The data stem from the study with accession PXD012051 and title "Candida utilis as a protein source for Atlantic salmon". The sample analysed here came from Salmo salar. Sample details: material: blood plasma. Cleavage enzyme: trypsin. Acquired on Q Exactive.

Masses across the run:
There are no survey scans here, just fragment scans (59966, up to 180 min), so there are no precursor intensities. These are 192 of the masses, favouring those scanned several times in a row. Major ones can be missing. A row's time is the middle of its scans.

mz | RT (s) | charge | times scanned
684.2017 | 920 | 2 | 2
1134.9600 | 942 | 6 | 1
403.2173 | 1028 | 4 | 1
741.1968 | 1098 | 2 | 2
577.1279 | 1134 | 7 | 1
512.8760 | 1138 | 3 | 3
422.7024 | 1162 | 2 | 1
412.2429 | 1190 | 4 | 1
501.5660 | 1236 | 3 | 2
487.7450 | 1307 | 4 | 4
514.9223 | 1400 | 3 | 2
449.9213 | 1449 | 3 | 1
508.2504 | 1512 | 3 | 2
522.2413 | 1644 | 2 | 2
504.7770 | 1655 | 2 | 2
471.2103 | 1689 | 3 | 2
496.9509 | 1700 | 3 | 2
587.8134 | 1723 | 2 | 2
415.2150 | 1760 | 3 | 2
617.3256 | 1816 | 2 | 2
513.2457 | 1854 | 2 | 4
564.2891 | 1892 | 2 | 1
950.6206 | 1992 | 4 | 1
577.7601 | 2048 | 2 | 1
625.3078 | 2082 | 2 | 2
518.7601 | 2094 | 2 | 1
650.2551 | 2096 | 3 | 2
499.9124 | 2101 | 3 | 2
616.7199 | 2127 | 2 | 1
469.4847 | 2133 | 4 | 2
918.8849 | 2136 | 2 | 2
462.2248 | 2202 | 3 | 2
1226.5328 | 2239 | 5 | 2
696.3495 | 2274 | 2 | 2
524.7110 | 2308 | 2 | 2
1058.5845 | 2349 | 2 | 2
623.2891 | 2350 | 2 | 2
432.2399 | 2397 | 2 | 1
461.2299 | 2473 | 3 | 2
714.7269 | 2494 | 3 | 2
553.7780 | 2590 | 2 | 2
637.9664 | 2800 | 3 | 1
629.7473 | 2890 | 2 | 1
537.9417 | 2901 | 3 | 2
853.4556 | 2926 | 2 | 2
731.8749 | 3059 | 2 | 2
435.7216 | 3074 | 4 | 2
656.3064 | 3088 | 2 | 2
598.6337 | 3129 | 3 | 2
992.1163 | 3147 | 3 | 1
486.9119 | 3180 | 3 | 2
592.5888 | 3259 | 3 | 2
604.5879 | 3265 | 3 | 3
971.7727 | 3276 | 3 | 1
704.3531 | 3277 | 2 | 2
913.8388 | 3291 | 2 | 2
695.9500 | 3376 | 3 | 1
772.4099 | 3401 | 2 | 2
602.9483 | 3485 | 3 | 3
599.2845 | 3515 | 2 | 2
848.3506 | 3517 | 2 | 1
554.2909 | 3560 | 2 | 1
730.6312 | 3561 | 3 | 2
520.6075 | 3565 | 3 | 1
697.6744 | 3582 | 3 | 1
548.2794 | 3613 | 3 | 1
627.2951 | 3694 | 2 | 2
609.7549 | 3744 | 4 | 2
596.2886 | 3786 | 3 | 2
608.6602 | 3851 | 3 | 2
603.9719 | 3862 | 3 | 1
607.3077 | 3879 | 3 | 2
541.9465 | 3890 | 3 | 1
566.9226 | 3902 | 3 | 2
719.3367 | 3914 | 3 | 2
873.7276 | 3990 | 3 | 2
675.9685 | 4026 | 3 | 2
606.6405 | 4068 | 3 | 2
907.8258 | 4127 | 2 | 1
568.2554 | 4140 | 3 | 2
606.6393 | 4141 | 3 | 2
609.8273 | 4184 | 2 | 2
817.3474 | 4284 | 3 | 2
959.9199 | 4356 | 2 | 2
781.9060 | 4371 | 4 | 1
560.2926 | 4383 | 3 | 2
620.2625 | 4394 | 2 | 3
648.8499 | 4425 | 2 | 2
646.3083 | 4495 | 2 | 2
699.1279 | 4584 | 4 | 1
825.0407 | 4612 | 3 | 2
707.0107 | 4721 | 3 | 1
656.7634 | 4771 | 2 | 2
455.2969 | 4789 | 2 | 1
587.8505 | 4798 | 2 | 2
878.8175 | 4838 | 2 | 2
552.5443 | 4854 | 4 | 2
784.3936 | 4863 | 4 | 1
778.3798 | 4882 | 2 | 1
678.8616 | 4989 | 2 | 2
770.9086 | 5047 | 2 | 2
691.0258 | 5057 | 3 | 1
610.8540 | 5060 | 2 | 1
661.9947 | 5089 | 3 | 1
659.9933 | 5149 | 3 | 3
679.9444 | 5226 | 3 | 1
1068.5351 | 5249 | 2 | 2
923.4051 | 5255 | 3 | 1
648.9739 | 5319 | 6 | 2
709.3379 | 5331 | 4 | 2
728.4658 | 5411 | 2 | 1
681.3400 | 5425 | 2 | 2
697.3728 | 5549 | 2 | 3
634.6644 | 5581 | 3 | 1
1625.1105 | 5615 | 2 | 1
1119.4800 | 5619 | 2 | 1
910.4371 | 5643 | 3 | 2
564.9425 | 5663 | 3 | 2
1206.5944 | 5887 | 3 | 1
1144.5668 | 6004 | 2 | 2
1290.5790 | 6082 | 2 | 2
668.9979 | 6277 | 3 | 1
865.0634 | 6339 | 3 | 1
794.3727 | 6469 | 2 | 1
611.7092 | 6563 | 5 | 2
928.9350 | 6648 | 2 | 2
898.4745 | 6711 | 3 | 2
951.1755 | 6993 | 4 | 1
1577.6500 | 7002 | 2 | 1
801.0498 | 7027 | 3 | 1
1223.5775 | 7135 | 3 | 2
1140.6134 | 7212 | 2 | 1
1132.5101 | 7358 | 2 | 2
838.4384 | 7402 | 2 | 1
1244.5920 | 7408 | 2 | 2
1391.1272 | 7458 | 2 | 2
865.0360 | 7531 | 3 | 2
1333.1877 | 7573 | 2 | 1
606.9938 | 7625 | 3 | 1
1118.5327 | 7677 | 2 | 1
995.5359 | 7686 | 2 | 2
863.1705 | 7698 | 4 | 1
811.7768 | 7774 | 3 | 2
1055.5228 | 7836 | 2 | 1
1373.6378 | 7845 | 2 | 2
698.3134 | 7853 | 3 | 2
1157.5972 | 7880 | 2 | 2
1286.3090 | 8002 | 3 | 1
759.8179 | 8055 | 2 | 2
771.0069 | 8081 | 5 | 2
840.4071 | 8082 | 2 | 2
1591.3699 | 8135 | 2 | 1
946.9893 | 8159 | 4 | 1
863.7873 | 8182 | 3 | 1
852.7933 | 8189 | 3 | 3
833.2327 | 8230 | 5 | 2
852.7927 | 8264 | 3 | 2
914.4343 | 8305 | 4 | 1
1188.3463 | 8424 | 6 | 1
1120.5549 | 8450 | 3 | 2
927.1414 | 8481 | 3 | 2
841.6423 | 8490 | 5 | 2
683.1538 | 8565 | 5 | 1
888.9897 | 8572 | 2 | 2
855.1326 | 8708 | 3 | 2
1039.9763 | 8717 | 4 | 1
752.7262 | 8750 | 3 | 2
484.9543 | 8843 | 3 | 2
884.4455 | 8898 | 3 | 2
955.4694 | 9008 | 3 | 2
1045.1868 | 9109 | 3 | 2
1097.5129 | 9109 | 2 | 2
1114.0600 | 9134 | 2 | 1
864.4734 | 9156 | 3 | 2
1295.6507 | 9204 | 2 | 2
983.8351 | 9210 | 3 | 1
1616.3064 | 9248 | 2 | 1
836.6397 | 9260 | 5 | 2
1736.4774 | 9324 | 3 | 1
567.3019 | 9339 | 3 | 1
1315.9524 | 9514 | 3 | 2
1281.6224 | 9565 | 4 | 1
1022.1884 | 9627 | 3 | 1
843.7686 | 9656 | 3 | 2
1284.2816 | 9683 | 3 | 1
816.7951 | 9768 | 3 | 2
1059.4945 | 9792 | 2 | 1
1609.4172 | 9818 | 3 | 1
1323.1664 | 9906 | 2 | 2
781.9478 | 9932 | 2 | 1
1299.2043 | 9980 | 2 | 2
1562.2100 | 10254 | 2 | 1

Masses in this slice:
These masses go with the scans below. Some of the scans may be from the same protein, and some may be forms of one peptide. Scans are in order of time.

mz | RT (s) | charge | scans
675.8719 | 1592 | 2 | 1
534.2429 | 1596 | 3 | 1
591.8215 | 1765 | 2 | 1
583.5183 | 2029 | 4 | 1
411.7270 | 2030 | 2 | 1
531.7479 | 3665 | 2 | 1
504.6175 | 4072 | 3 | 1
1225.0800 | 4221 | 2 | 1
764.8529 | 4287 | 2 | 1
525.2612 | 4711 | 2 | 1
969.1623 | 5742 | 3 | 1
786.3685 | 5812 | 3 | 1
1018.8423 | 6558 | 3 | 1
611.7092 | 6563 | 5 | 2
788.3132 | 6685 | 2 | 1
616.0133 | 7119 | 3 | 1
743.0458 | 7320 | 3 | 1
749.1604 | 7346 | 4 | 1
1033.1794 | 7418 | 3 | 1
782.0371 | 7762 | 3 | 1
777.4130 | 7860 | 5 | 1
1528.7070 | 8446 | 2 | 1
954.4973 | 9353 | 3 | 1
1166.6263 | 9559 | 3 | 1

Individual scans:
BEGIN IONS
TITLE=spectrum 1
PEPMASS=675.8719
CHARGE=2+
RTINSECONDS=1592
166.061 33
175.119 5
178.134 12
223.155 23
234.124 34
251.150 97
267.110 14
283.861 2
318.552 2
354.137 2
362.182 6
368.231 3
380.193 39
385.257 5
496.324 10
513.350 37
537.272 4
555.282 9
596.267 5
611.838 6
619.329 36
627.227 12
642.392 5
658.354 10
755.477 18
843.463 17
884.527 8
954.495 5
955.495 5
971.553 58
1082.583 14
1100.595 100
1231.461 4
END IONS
Best hit: LHESELEPIRK
Reliability: firm, 99%
Protein: Saxitoxin and tetrodotoxin-binding protein 1 (LOC106611802, A0A1S3SU51)
Identified fragments: 223.16 (a2); 251.15 (b2); 267.11 (int(HE)); 362.18 (b3-H2O); 380.19 (b3); 496.32 (y4-NH3); 513.35 (y4); 596.27 (b5); 619.33 (y10++); 642.39 (y5); 755.48 (y6); 884.53 (y7); 971.55 (y8); 1082.58 (y9-H2O); 1100.60 (y9)

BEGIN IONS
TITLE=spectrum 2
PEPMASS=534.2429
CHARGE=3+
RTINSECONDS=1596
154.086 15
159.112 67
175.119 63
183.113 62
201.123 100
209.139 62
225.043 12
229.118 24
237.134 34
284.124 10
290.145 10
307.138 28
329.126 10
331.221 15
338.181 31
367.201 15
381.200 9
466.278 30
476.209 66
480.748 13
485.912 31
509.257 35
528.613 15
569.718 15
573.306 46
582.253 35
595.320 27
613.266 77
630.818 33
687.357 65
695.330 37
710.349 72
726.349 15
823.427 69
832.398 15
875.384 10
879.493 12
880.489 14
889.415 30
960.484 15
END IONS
Best hit: HVSC[Carbamidomethyl]VEYIHGEDR
Reliability: firm, 99%
Protein: A disintegrin and metalloproteinase with thrombospondin motifs 13 (adamts13, A0A1S3NJZ7)
Identified fragments: 175.12 (y1); 209.14 (a2); 237.13 (b2); 290.15 (y2); 307.14 (y5++); 476.21 (y4); 613.27 (y5); 726.35 (y6); 889.42 (y7)

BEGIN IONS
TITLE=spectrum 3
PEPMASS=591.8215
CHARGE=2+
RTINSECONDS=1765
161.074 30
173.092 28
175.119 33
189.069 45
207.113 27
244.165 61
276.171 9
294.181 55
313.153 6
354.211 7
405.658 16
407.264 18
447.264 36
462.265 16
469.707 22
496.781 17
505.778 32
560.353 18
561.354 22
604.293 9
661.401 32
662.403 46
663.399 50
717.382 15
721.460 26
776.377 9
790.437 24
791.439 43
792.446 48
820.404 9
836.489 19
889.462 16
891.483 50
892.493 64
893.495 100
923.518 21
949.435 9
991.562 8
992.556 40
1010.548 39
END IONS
Best hit: ATSSDKSVLFK
Reliability: firm, 99%
Protein: Saxitoxin and tetrodotoxin-binding protein 1 (LOC106611802, A0A1S3SU51)
Identified fragments: 173.09 (b2); 276.17 (y2-H2O); 294.18 (y2); 407.26 (y3); 462.27 (y8++); 505.78 (y9++); 721.46 (y6); 776.38 (b8); 836.49 (y7); 889.46 (b9); 923.52 (y8); 1010.55 (y9)

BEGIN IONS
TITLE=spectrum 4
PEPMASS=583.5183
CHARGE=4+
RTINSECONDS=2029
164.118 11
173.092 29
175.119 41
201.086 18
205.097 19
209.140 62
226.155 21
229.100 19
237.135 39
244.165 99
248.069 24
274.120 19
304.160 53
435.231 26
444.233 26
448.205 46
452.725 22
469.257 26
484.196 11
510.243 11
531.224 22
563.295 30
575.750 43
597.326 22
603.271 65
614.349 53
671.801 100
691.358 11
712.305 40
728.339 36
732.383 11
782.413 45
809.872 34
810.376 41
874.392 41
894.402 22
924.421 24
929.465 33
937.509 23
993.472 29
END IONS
Best hit: HVSC[Carbamidomethyl]VEYIHGEDREVSEER selected as M+1
Reliability: firm, 99%
Protein: A disintegrin and metalloproteinase with thrombospondin motifs 13 (adamts13, A0A1S3NJZ7)
Identified fragments: 175.12 (y1); 209.14 (a2); 237.14 (b2); 248.07 (int(SC[Carbamidomethyl])); 304.16 (y2); 448.21 (y11+++); 452.73 (y7++); 484.20 (b4); 510.24 (y8++); 603.27 (y10++); 671.80 (y11++); 712.31 (b6); 728.34 (y12++); 809.87 (y13++); 810.38 (y13++ 13C); 874.39 (y14++)

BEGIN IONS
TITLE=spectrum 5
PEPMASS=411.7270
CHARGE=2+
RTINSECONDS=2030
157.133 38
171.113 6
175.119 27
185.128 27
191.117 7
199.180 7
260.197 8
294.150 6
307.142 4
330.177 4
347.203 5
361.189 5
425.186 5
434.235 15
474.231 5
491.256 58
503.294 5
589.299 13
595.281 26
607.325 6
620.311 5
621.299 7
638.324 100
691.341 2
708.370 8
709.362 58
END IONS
Best hit: IAFGSTAR
Reliability: firm, 99%
Protein: A disintegrin and metalloproteinase with thrombospondin motifs 13 (adamts13, A0A1S3NJZ7)
Identified fragments: 157.13 (a2); 175.12 (y1); 185.13 (b2); 330.18 (y3-NH3); 347.20 (y3); 434.24 (y4); 474.23 (y5-NH3); 491.26 (y5); 620.31 (y6-H2O); 621.30 (y6-NH3); 638.32 (y6); 709.36 (y7)

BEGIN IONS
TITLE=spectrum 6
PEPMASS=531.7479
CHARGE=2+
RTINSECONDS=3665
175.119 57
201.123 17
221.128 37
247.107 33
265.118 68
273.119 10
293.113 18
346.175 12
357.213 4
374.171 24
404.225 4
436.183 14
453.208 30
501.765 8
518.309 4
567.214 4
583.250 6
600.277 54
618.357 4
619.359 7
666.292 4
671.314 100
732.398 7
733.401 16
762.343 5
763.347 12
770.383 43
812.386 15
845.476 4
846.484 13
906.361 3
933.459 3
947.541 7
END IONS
Best hit: EYVAFYDR
Reliability: firm, 99%
Protein: A disintegrin and metalloproteinase with thrombospondin motifs 13 (adamts13, A0A1S3NJZ7)
Identified fragments: 175.12 (y1); 265.12 (a2); 273.12 (y2-NH3); 293.11 (b2); 374.17 (b3-H2O); 436.18 (y3-NH3); 453.21 (y3); 583.25 (y4-NH3); 600.28 (y4); 671.31 (y5); 770.38 (y6)

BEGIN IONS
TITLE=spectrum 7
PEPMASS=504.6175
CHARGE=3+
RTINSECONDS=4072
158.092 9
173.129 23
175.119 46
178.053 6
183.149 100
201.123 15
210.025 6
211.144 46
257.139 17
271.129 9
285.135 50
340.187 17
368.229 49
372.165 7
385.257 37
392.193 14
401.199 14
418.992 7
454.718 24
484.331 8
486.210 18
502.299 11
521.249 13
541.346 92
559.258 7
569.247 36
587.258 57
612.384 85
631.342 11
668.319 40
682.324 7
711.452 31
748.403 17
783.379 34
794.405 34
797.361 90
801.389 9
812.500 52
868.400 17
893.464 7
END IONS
Best hit: HFSNTITVAGVPIR
Reliability: firm, 99%
Protein: Saxitoxin and tetrodotoxin-binding protein 1 (LOC106611802, A0A1S3SU51)
Identified fragments: 158.09 (y1-NH3); 173.13 (int(TV-CO)); 175.12 (y1); 183.15 (int(PI-CO)); 201.12 (int(TV)); 211.14 (int(PI)); 257.14 (a2); 285.14 (b2); 368.23 (y3-NH3); 372.17 (b3); 385.26 (y3); 392.19 (b7-H2O++); 401.20 (b7++); 486.21 (b4); 541.35 (y5); 569.25 (b5-H2O); 587.26 (b5); 612.38 (y6); 711.45 (y7); 783.38 (b7-H2O); 801.39 (b7); 812.50 (y8)

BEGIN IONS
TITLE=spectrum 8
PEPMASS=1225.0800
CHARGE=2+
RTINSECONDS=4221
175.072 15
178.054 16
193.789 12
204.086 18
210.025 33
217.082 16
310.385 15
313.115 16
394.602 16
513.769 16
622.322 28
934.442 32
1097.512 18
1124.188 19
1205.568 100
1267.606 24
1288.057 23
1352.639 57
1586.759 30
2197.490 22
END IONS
Best hit: SSSSIAGATTAYFPKDQDC[Carbamidomethyl]LTTK
Reliability: good, 90%
Protein: Uncharacterized protein si:ch1073-126c3.2 (si:ch1073-126c3.2, A0A1S3SDM0)
Identified fragments: 175.07 (b2); 622.32 (y5); 934.44 (b11); 1097.51 (b12); 1205.57 (y10); 1352.64 (y11); 1586.76 (y13)

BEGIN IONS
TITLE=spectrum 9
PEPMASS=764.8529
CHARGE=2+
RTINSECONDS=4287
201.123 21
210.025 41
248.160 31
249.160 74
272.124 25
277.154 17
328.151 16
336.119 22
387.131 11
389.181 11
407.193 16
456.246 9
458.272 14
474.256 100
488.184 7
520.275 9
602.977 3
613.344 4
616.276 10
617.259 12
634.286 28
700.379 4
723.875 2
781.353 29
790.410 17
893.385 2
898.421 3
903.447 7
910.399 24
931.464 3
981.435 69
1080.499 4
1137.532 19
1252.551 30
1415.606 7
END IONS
Best hit: IYDGVAEFC[Carbamidomethyl]PETK
Reliability: firm, 99%
Protein: Saxitoxin and tetrodotoxin-binding protein 1 (LOC106611802, A0A1S3SU51)
Identified fragments: 248.16 (y2); 249.16 (a2); 272.12 (int(DGV)); 277.15 (b2); 328.15 (int(PET)); 336.12 (int(YDG)); 387.13 (int(C[Carbamidomethyl]PE)); 456.25 (y4-H2O); 474.26 (y4); 616.28 (y5-H2O); 617.26 (y5-NH3); 634.29 (y5); 781.35 (y6); 910.40 (y7); 981.44 (y8); 1080.50 (y9); 1137.53 (y10); 1252.55 (y11); 1415.61 (y12)

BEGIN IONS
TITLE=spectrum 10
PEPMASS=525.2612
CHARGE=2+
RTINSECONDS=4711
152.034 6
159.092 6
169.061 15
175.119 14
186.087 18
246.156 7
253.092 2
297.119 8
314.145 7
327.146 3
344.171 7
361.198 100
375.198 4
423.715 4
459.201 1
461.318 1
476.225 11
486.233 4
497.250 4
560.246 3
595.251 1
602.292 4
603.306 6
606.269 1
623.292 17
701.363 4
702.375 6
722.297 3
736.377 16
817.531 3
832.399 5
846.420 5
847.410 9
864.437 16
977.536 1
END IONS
Best hit: GQQLFDWR
Reliability: firm, 99%
Protein: A disintegrin and metalloproteinase with thrombospondin motifs 13 (adamts13, A0A1S3NJZ7)
Identified fragments: 159.09 (imm(W)); 169.06 (b2-NH3); 175.12 (y1); 186.09 (b2); 297.12 (b3-NH3); 314.15 (b3); 344.17 (y2-NH3); 361.20 (y2); 423.72 (y6-H2O++); 459.20 (y3-NH3); 476.23 (y3); 606.27 (y4-NH3); 623.29 (y4); 736.38 (y5); 846.42 (y6-H2O); 847.41 (y6-NH3); 864.44 (y6)

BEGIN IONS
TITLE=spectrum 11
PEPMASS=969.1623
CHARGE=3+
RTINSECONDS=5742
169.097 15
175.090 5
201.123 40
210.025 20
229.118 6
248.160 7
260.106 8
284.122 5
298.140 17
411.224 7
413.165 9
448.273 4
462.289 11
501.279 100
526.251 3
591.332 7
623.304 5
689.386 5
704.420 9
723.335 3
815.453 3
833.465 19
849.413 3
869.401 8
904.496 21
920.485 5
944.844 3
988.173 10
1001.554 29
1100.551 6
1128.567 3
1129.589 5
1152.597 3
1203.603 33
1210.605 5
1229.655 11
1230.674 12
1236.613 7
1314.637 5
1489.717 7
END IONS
Best hit: VAGIN[Deamidated]NFGFGGTNAHTIVKQYNKSHTK selected as M+1
Reliability: speculative, 15%
Not ruled out: VAGINNFGFGGTN[Deamidated]AHTIVKQYNKSHTK selected as M+1 - speculative, 15%; VAGINN[Deamidated]FGFGGTNAHTIVKQYNKSHTK selected as M+1 - speculative, 10%; VAGINNFGFGGTNAHTIVKQYN[Deamidated]KSHTK selected as M+1 - speculative, 10%
Protein: Mellein synthase-like (LOC106579698, A0ABM3DIW7), if the peptide is right
Identified fragments (top candidate): 248.16 (y2)

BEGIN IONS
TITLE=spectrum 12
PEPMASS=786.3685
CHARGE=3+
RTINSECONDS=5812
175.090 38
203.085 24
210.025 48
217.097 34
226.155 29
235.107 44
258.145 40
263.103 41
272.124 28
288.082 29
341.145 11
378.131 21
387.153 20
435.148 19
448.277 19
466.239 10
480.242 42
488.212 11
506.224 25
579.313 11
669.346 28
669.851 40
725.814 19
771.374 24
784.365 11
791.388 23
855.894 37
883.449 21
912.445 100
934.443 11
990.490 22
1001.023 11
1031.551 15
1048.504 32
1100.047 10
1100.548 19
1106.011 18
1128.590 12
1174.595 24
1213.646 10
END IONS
Best hit: FDDGVLEEDYPRDINVGFEK
Reliability: firm, 99%
Protein: Vitronectin (LOC106581031, A0A1S3NSE7)
Identified fragments: 235.11 (a2); 258.15 (y2-H2O); 263.10 (b2); 272.12 (int(DGV)); 288.08 (int(DDG)); 378.13 (b3); 387.15 (int(DDGV)); 435.15 (b4); 480.24 (y4); 579.31 (y5); 669.35 (y11++); 669.85 (y11++ 13C); 791.39 (y13++); 855.89 (y14++); 912.45 (y15++); 990.49 (y17++); 1106.01 (b19++)

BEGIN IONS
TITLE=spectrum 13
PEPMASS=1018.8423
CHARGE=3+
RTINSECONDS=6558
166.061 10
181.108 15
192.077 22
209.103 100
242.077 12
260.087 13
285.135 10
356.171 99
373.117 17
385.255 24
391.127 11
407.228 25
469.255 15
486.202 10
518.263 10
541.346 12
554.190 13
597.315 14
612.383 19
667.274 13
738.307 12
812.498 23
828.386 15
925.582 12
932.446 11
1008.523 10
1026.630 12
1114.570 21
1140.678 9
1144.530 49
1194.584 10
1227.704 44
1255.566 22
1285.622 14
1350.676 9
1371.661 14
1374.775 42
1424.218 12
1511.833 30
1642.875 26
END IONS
Relative to scan 7, this peptide measures about 1542.67 Da heavier. Recurring here: that scan's y3, y5, y6 and y8.
Best hit: AHFLQAC[Carbamidomethyl]PDC[Carbamidomethyl]LVMHFSNTITVAGVPIR
Reliability: firm, 99%
Protein: Saxitoxin and tetrodotoxin-binding protein 1 (LOC106611802, A0A1S3SU51)
Identified fragments: 181.11 (a2); 209.10 (b2); 285.14 (int(HF)); 356.17 (b3); 373.12 (int(C[Carbamidomethyl]PD)); 385.26 (y3); 469.26 (b4); 486.20 (int(PDC[Carbamidomethyl]L)); 541.35 (y5); 597.32 (b5); 612.38 (y6); 812.50 (y8); 828.39 (b7); 925.58 (y9); 1026.63 (y10); 1140.68 (y11); 1227.70 (y12); 1374.78 (y13); 1511.83 (y14); 1642.88 (y15)
Further peaks fit a co-eluting peptide: DSGMYLVQPDSFYQPYK, 2+, precursor 1019.47. Ions: 260.09 (b3); 391.13 (b4); 407.23 (y3); 554.19 (b5); 667.27 (b6); 932.45 (y7); 1144.53 (y9); 1371.66 (y11)

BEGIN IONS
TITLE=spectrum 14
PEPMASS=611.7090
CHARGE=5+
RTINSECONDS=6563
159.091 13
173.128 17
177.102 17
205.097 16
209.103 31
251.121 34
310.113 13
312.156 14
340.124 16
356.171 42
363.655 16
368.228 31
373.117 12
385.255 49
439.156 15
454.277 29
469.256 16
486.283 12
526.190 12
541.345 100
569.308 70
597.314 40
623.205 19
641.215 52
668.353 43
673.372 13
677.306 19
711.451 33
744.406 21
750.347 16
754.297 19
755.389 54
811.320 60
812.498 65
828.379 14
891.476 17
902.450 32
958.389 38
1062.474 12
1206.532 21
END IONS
The same neutral mass as scan 13, at another charge and at about the same time. Recurring here: that scan's b2, b3, b4, b5, b7, y3, y5 and y8.
Best hit: AHFLQAC[Carbamidomethyl]PDC[Carbamidomethyl]LVMHFSNTITVAGVPIR
Reliability: good, 90%
Protein: Saxitoxin and tetrodotoxin-binding protein 1 (LOC106611802, A0A1S3SU51)
Identified fragments: 209.10 (b2); 356.17 (b3); 368.23 (y3-NH3); 373.12 (int(C[Carbamidomethyl]PD)); 385.26 (y3); 469.26 (b4); 541.35 (y5); 597.31 (b5); 668.35 (b6); 711.45 (y7); 812.50 (y8); 828.38 (b7)

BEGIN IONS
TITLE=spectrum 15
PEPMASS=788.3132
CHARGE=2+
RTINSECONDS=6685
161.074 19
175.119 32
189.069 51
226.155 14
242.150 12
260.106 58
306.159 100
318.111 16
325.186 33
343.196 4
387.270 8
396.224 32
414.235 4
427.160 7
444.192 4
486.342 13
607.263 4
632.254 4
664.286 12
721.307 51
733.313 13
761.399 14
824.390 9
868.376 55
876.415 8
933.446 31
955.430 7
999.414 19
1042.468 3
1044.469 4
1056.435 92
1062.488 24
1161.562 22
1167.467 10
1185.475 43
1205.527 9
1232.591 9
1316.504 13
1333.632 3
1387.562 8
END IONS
Best hit: GMAMEGMFGGWDMR
Reliability: firm, 99%
Protein: Vitronectin (LOC106581031, A0A1S3NSE7)
Identified fragments: 161.07 (a2); 175.12 (y1); 189.07 (b2); 260.11 (b3); 306.16 (y2); 318.11 (int(MEG)); 607.26 (y4); 664.29 (y5); 721.31 (y6); 868.38 (y7); 999.41 (y8); 1056.44 (y9); 1167.47 (y10-H2O); 1185.48 (y10); 1387.56 (y12)

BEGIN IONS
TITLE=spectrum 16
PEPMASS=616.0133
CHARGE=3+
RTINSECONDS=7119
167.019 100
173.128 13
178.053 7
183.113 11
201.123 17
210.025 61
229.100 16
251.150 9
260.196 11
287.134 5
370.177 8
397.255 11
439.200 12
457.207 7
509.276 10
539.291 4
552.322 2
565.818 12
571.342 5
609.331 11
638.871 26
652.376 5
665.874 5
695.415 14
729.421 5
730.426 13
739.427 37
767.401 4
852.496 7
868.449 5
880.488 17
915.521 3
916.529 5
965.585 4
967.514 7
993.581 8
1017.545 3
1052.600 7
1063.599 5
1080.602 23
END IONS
Best hit: C[Pyro-carbamidomethyl]ILSIGRPLDEVIHLK
Reliability: tentative, 40%
Protein: A disintegrin and metalloproteinase with thrombospondin motifs 13 (adamts13, A0A1S3NJZ7), if the peptide is right
Identified fragments: 229.10 (a2); 260.20 (y2); 370.18 (b3); 397.26 (y3); 439.20 (b4-H2O); 457.21 (b4); 638.87 (y11++); 695.42 (y12++); 730.43 (y13-NH3++); 880.49 (b8); 1063.60 (y9)

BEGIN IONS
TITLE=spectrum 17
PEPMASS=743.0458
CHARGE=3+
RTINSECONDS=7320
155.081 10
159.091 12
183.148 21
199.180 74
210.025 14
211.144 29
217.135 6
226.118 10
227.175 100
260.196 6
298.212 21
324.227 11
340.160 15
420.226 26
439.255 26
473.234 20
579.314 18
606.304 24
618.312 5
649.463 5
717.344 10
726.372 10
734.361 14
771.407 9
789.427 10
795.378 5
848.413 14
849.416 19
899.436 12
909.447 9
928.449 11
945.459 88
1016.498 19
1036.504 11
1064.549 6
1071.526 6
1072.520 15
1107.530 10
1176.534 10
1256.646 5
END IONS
Best hit: LLVPLLDGTEC[Carbamidomethyl]APNQWC[Carbamidomethyl]LK
Reliability: firm, 99%
Protein: A disintegrin and metalloproteinase with thrombospondin motifs 13 (adamts13, A0A1S3NJZ7)
Identified fragments: 159.09 (imm(W)); 183.15 (int(PL-CO)); 199.18 (a2); 211.14 (int(PL)); 227.18 (b2); 260.20 (y2); 324.23 (int(PLL)); 340.16 (int(PNQ)); 420.23 (y3); 439.26 (int(PLLD)); 473.23 (y7++); 606.30 (y4); 649.46 (b6); 717.34 (y5-NH3); 734.36 (y5); 848.41 (y6); 945.46 (y7); 1016.50 (y8); 1176.53 (y9)

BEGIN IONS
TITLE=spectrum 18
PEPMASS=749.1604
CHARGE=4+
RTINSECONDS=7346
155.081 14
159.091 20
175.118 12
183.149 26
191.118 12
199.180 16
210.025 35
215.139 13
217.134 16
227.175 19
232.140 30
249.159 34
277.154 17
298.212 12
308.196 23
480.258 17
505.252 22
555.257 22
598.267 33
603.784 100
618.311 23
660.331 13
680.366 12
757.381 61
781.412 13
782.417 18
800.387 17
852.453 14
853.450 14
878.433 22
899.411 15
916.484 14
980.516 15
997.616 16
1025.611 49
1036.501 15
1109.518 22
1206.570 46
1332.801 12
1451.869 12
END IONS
Best hit: LYITPRPLAPPLFPPLPPLWDHNDGR selected as M+1
Reliability: good, 90%
Protein: Vitronectin (LOC106581031, A0A1S3NSE7)
Identified fragments: 159.09 (imm(W)); 175.12 (y1); 215.14 (int(IT)); 232.14 (y2); 249.16 (a2); 277.15 (b2); 308.20 (int(PPL)); 505.25 (y13+++); 555.26 (y9++); 598.27 (y5); 603.78 (y10++); 660.33 (y11++); 757.38 (y13++); 997.62 (a9); 1025.61 (b9); 1109.52 (y9); 1206.57 (y10); 1332.80 (b12)

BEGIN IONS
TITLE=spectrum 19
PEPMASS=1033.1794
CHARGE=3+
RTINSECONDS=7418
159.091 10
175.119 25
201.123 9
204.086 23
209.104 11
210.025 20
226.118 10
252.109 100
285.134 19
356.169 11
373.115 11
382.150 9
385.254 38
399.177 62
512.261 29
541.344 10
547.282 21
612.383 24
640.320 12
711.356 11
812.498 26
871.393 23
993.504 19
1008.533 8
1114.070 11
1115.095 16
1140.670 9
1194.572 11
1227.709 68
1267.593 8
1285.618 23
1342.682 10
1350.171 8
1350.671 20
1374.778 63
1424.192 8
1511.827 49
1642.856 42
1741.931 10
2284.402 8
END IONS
Compared with scan 14, the neutral mass is about 43.01 Da heavier. Recurring here: scan 14's y3, y5 and y8. Moved by the same mass: scan 14's b2 to 252.11, b3 to 399.18, b4 to 512.26, b5 to 640.32, b6 to 711.36.
Best hit: [Carbamyl]-AHFLQAC[Carbamidomethyl]PDC[Carbamidomethyl]LVMHFSNTITVAGVPIR
Reliability: good, 90%
Protein: Saxitoxin and tetrodotoxin-binding protein 1 (LOC106611802, A0A1S3SU51)
Identified fragments: 175.12 (y1); 201.12 (int(TV)); 252.11 (b2); 285.13 (int(HF)); 373.12 (int(C[Carbamidomethyl]PD)); 385.25 (y3); 399.18 (b3); 512.26 (b4); 541.34 (y5); 612.38 (y6); 640.32 (b5); 711.36 (b6); 812.50 (y8); 871.39 (b7); 1114.07 (y20++); 1140.67 (y11); 1227.71 (y12); 1350.17 (y24++); 1350.67 (y24++ 13C); 1374.78 (y13); 1511.83 (y14); 1642.86 (y15); 1741.93 (y16)

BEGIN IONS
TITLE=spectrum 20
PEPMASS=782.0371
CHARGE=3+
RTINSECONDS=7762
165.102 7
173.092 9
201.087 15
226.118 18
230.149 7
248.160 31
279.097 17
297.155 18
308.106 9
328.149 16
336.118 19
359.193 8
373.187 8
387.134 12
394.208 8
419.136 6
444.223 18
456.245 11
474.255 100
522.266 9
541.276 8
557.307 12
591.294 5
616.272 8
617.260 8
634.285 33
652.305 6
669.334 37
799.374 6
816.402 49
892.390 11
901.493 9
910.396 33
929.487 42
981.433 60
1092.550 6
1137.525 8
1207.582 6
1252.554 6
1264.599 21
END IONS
Against scan 9, this peptide measures about 815.40 Da heavier. Shared peaks include that scan's y2, y4, y5, y7, y8, y10 and y11. Shifted by that mass: that scan's b2 to 1092.55 (b9 here).
Best hit: FPQPAQFIYDGVAEFC[Carbamidomethyl]PETK
Reliability: firm, 98%
Protein: Saxitoxin and tetrodotoxin-binding protein 1 (LOC106611802, A0A1S3SU51)
Identified fragments: 173.09 (int(AE-CO)); 201.09 (int(AE)); 226.12 (int(PQ)); 230.15 (y2-H2O); 248.16 (y2); 279.10 (int(YD)); 297.16 (int(QPA)); 308.11 (int(FC[Carbamidomethyl])); 328.15 (int(PET)); 336.12 (int(YDG)); 359.19 (y3-H2O); 373.19 (b3); 387.13 (int(C[Carbamidomethyl]PE)); 394.21 (int(PQPA)); 444.22 (int(PAQF)); 456.25 (y4-H2O); 474.26 (y4); 522.27 (int(PQPAQ)); 541.28 (b5); 557.31 (int(PAQFI)); 616.27 (y5-H2O); 617.26 (y5-NH3); 634.29 (y5); 652.31 (b6-NH3); 669.33 (b6); 799.37 (b7-NH3); 816.40 (b7); 892.39 (y7-H2O); 901.49 (a8); 910.40 (y7); 929.49 (b8); 981.43 (y8); 1092.55 (b9); 1137.53 (y10); 1207.58 (b10); 1252.55 (y11); 1264.60 (b11)

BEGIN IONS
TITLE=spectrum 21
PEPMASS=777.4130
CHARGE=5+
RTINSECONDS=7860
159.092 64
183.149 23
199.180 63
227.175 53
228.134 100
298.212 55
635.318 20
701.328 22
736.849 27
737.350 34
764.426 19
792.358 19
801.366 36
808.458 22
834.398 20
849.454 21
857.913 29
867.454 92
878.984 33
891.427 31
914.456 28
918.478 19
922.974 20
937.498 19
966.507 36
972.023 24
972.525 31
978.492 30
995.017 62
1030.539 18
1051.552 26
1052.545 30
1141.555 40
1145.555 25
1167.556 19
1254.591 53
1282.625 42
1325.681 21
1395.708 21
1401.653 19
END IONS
Best hit: LVKPLPADKFNTVFGEWILIEAFSDDEGYAEKLK
Reliability: good, 90%
Protein: Saxitoxin and tetrodotoxin-binding protein 1 (LOC106611802, A0A1S3SU51)
Identified fragments: 159.09 (imm(W)); 701.33 (y12++); 736.85 (y13++); 737.35 (y13++ 13C); 792.36 (y14-H2O++); 801.37 (y14++); 808.46 (y7); 857.91 (y15++); 878.98 (b16++); 914.46 (y16++); 937.50 (y8); 972.02 (b17++); 972.53 (b17++ 13C); 1167.56 (y10); 1254.59 (y11); 1401.65 (y12)

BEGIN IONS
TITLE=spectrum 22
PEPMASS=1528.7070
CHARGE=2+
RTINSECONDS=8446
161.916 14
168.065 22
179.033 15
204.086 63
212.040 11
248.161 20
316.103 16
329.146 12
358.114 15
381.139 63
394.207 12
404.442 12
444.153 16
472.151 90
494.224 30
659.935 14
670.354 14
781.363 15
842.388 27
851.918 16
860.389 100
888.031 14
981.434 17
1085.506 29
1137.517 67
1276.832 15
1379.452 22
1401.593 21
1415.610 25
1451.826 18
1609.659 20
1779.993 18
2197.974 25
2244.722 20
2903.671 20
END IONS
Against scan 20, the neutral mass is about 712.31 Da heavier. Recurring here: scan 20's y2, y8 and y10. Moved by the same mass: scan 20's b3 to 1085.51 (b9 here).
Best hit: [Gln->pyro-Glu]-QAEC[Carbamidomethyl]LKFPQPAQFIYDGVAEFC[Carbamidomethyl]PETK
Reliability: good, 90%
Protein: Saxitoxin and tetrodotoxin-binding protein 1 (LOC106611802, A0A1S3SU51)
Identified fragments: 248.16 (y2); 394.21 (int(PQPA)); 444.15 (a4); 472.15 (b4); 781.36 (y6); 842.39 (b7-H2O); 860.39 (b7); 981.43 (y8); 1085.51 (b9); 1137.52 (y10); 1415.61 (y12)

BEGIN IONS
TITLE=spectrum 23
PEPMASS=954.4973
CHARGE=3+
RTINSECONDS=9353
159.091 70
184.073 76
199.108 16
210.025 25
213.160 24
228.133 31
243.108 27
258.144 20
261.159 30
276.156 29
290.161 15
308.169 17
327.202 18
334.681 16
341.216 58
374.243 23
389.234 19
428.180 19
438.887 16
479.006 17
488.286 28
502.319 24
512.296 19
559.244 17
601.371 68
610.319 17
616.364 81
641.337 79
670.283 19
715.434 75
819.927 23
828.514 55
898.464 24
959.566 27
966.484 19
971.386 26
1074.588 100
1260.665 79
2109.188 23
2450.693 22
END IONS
Best hit: LVQFLLSNP[Oxidation]TNDGGQWDMLVNLIEK selected as M+1
Reliability: good, 85%
Protein: Bleomycin hydrolase (LOC106612652, A0A1S3SYT5)
Identified fragments: 159.09 (imm(W)); 213.16 (b2); 228.13 (int(VQ)); 243.11 (int(GGQ)); 258.14 (y2-H2O); 261.16 (int(FL)); 276.16 (y2); 327.20 (int(LVN)); 341.22 (b3); 374.24 (int(FLL)); 389.23 (y3); 488.29 (b4); 502.32 (y4); 601.37 (b5); 616.36 (y5); 715.43 (y6); 828.51 (y7); 959.57 (y8); 1074.59 (y9); 1260.67 (y10)

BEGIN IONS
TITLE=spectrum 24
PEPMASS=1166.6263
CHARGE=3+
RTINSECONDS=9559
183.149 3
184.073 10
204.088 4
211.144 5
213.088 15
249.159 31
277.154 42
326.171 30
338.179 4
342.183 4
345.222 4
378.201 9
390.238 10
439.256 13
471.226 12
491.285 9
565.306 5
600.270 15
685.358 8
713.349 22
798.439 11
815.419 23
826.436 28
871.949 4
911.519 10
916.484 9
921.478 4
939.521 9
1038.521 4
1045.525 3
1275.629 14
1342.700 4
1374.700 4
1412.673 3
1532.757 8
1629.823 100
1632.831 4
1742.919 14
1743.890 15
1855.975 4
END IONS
Best hit: LYLTPDLLPLMEELLLPGTVTEETHIQVYR selected as M+1
Reliability: good, 90%
Protein: A disintegrin and metalloproteinase with thrombospondin motifs 13 (adamts13, A0A1S3NJZ7)
Identified fragments: 183.15 (int(LP-CO)); 211.14 (int(LP)); 213.09 (int(PD)); 249.16 (a2); 277.15 (b2); 326.17 (int(PDL)); 338.18 (y2); 342.18 (int(PLM)); 378.20 (int(YLT)); 390.24 (b3); 439.26 (int(PDLL)); 471.23 (int(PLME)); 491.29 (b4); 565.31 (y4); 600.27 (int(PLMEE)); 685.36 (b6-H2O); 713.35 (int(PLMEEL)); 798.44 (b7-H2O); 815.42 (y14++); 871.95 (y15++); 911.52 (b8-H2O); 916.48 (y7); 1045.53 (y8); 1275.63 (y10); 1374.70 (y11); 1532.76 (y13); 1629.82 (y14); 1742.92 (y15); 1855.98 (y16)

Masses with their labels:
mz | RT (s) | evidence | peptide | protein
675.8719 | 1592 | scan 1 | LHESELEPIRK | Saxitoxin and tetrodotoxin-binding protein 1 (A0A1S3SU51)
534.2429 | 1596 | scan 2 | HVSC[Carbamidomethyl]VEYIHGEDR | adamts13
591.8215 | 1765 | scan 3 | ATSSDKSVLFK | Saxitoxin and tetrodotoxin-binding protein 1 (A0A1S3SU51)
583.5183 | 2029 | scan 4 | HVSC[Carbamidomethyl]VEYIHGEDREVSEER selected as M+1 | adamts13
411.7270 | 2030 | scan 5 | IAFGSTAR | adamts13
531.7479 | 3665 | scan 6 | EYVAFYDR | adamts13
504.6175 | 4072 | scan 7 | HFSNTITVAGVPIR | Saxitoxin and tetrodotoxin-binding protein 1 (A0A1S3SU51)
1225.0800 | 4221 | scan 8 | SSSSIAGATTAYFPKDQDC[Carbamidomethyl]LTTK | Uncharacterized protein si:ch1073-126c3.2 (A0A1S3SDM0)
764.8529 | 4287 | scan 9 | IYDGVAEFC[Carbamidomethyl]PETK | Saxitoxin and tetrodotoxin-binding protein 1 (A0A1S3SU51)
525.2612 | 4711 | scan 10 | GQQLFDWR | adamts13
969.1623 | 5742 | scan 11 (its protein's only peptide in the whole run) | VAGIN[Deamidated]NFGFGGTNAHTIVKQYNKSHTK selected as M+1 (only a guess) | Mellein synthase-like (A0ABM3DIW7), if the peptide is right (rests on one peptide)
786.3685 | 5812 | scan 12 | FDDGVLEEDYPRDINVGFEK | Vitronectin (A0A1S3NSE7)
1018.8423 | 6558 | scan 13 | AHFLQAC[Carbamidomethyl]PDC[Carbamidomethyl]LVMHFSNTITVAGVPIR | Saxitoxin and tetrodotoxin-binding protein 1 (A0A1S3SU51)
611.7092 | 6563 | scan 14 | AHFLQAC[Carbamidomethyl]PDC[Carbamidomethyl]LVMHFSNTITVAGVPIR | Saxitoxin and tetrodotoxin-binding protein 1 (A0A1S3SU51)
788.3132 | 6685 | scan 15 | GMAMEGMFGGWDMR | Vitronectin (A0A1S3NSE7)
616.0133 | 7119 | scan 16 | C[Pyro-carbamidomethyl]ILSIGRPLDEVIHLK (only a guess) | adamts13, if the peptide is right
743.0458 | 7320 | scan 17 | LLVPLLDGTEC[Carbamidomethyl]APNQWC[Carbamidomethyl]LK | adamts13
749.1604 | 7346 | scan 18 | LYITPRPLAPPLFPPLPPLWDHNDGR selected as M+1 | Vitronectin (A0A1S3NSE7)
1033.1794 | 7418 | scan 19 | [Carbamyl]-AHFLQAC[Carbamidomethyl]PDC[Carbamidomethyl]LVMHFSNTITVAGVPIR | Saxitoxin and tetrodotoxin-binding protein 1 (A0A1S3SU51)
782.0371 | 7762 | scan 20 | FPQPAQFIYDGVAEFC[Carbamidomethyl]PETK | Saxitoxin and tetrodotoxin-binding protein 1 (A0A1S3SU51)
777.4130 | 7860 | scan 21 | LVKPLPADKFNTVFGEWILIEAFSDDEGYAEKLK | Saxitoxin and tetrodotoxin-binding protein 1 (A0A1S3SU51)
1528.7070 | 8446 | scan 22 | [Gln->pyro-Glu]-QAEC[Carbamidomethyl]LKFPQPAQFIYDGVAEFC[Carbamidomethyl]PETK | Saxitoxin and tetrodotoxin-binding protein 1 (A0A1S3SU51)
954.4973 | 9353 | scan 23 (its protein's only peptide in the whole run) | LVQFLLSNP[Oxidation]TNDGGQWDMLVNLIEK selected as M+1 | Bleomycin hydrolase (A0A1S3SYT5) (rests on one peptide)
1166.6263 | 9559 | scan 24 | LYLTPDLLPLMEELLLPGTVTEETHIQVYR selected as M+1 | adamts13

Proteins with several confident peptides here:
- Scans 1, 3, 7, 9, 13, 14, 19, 20, 21 and 22: 8 peptides of Saxitoxin and tetrodotoxin-binding protein 1 (LOC106611802, A0A1S3SU51). These scans cover residues 37-70, 81-91, 126-152 and 166-202 of its 207 residues.
- Scans 2, 4, 5, 6, 10, 17 and 24: 7 peptides of A disintegrin and metalloproteinase with thrombospondin motifs 13 (adamts13, A0A1S3NJZ7). These scans cover residues 438-445, 475-493, 757-786, 1166-1184, 1385-1392 and 1518-1525 of its 1555 residues. Scan 16 may belong here too.
- Scans 12, 15 and 18: 3 peptides of Vitronectin (LOC106581031, A0A1S3NSE7). These scans cover residues 315-334, 441-466 and 556-569 of its 680 residues.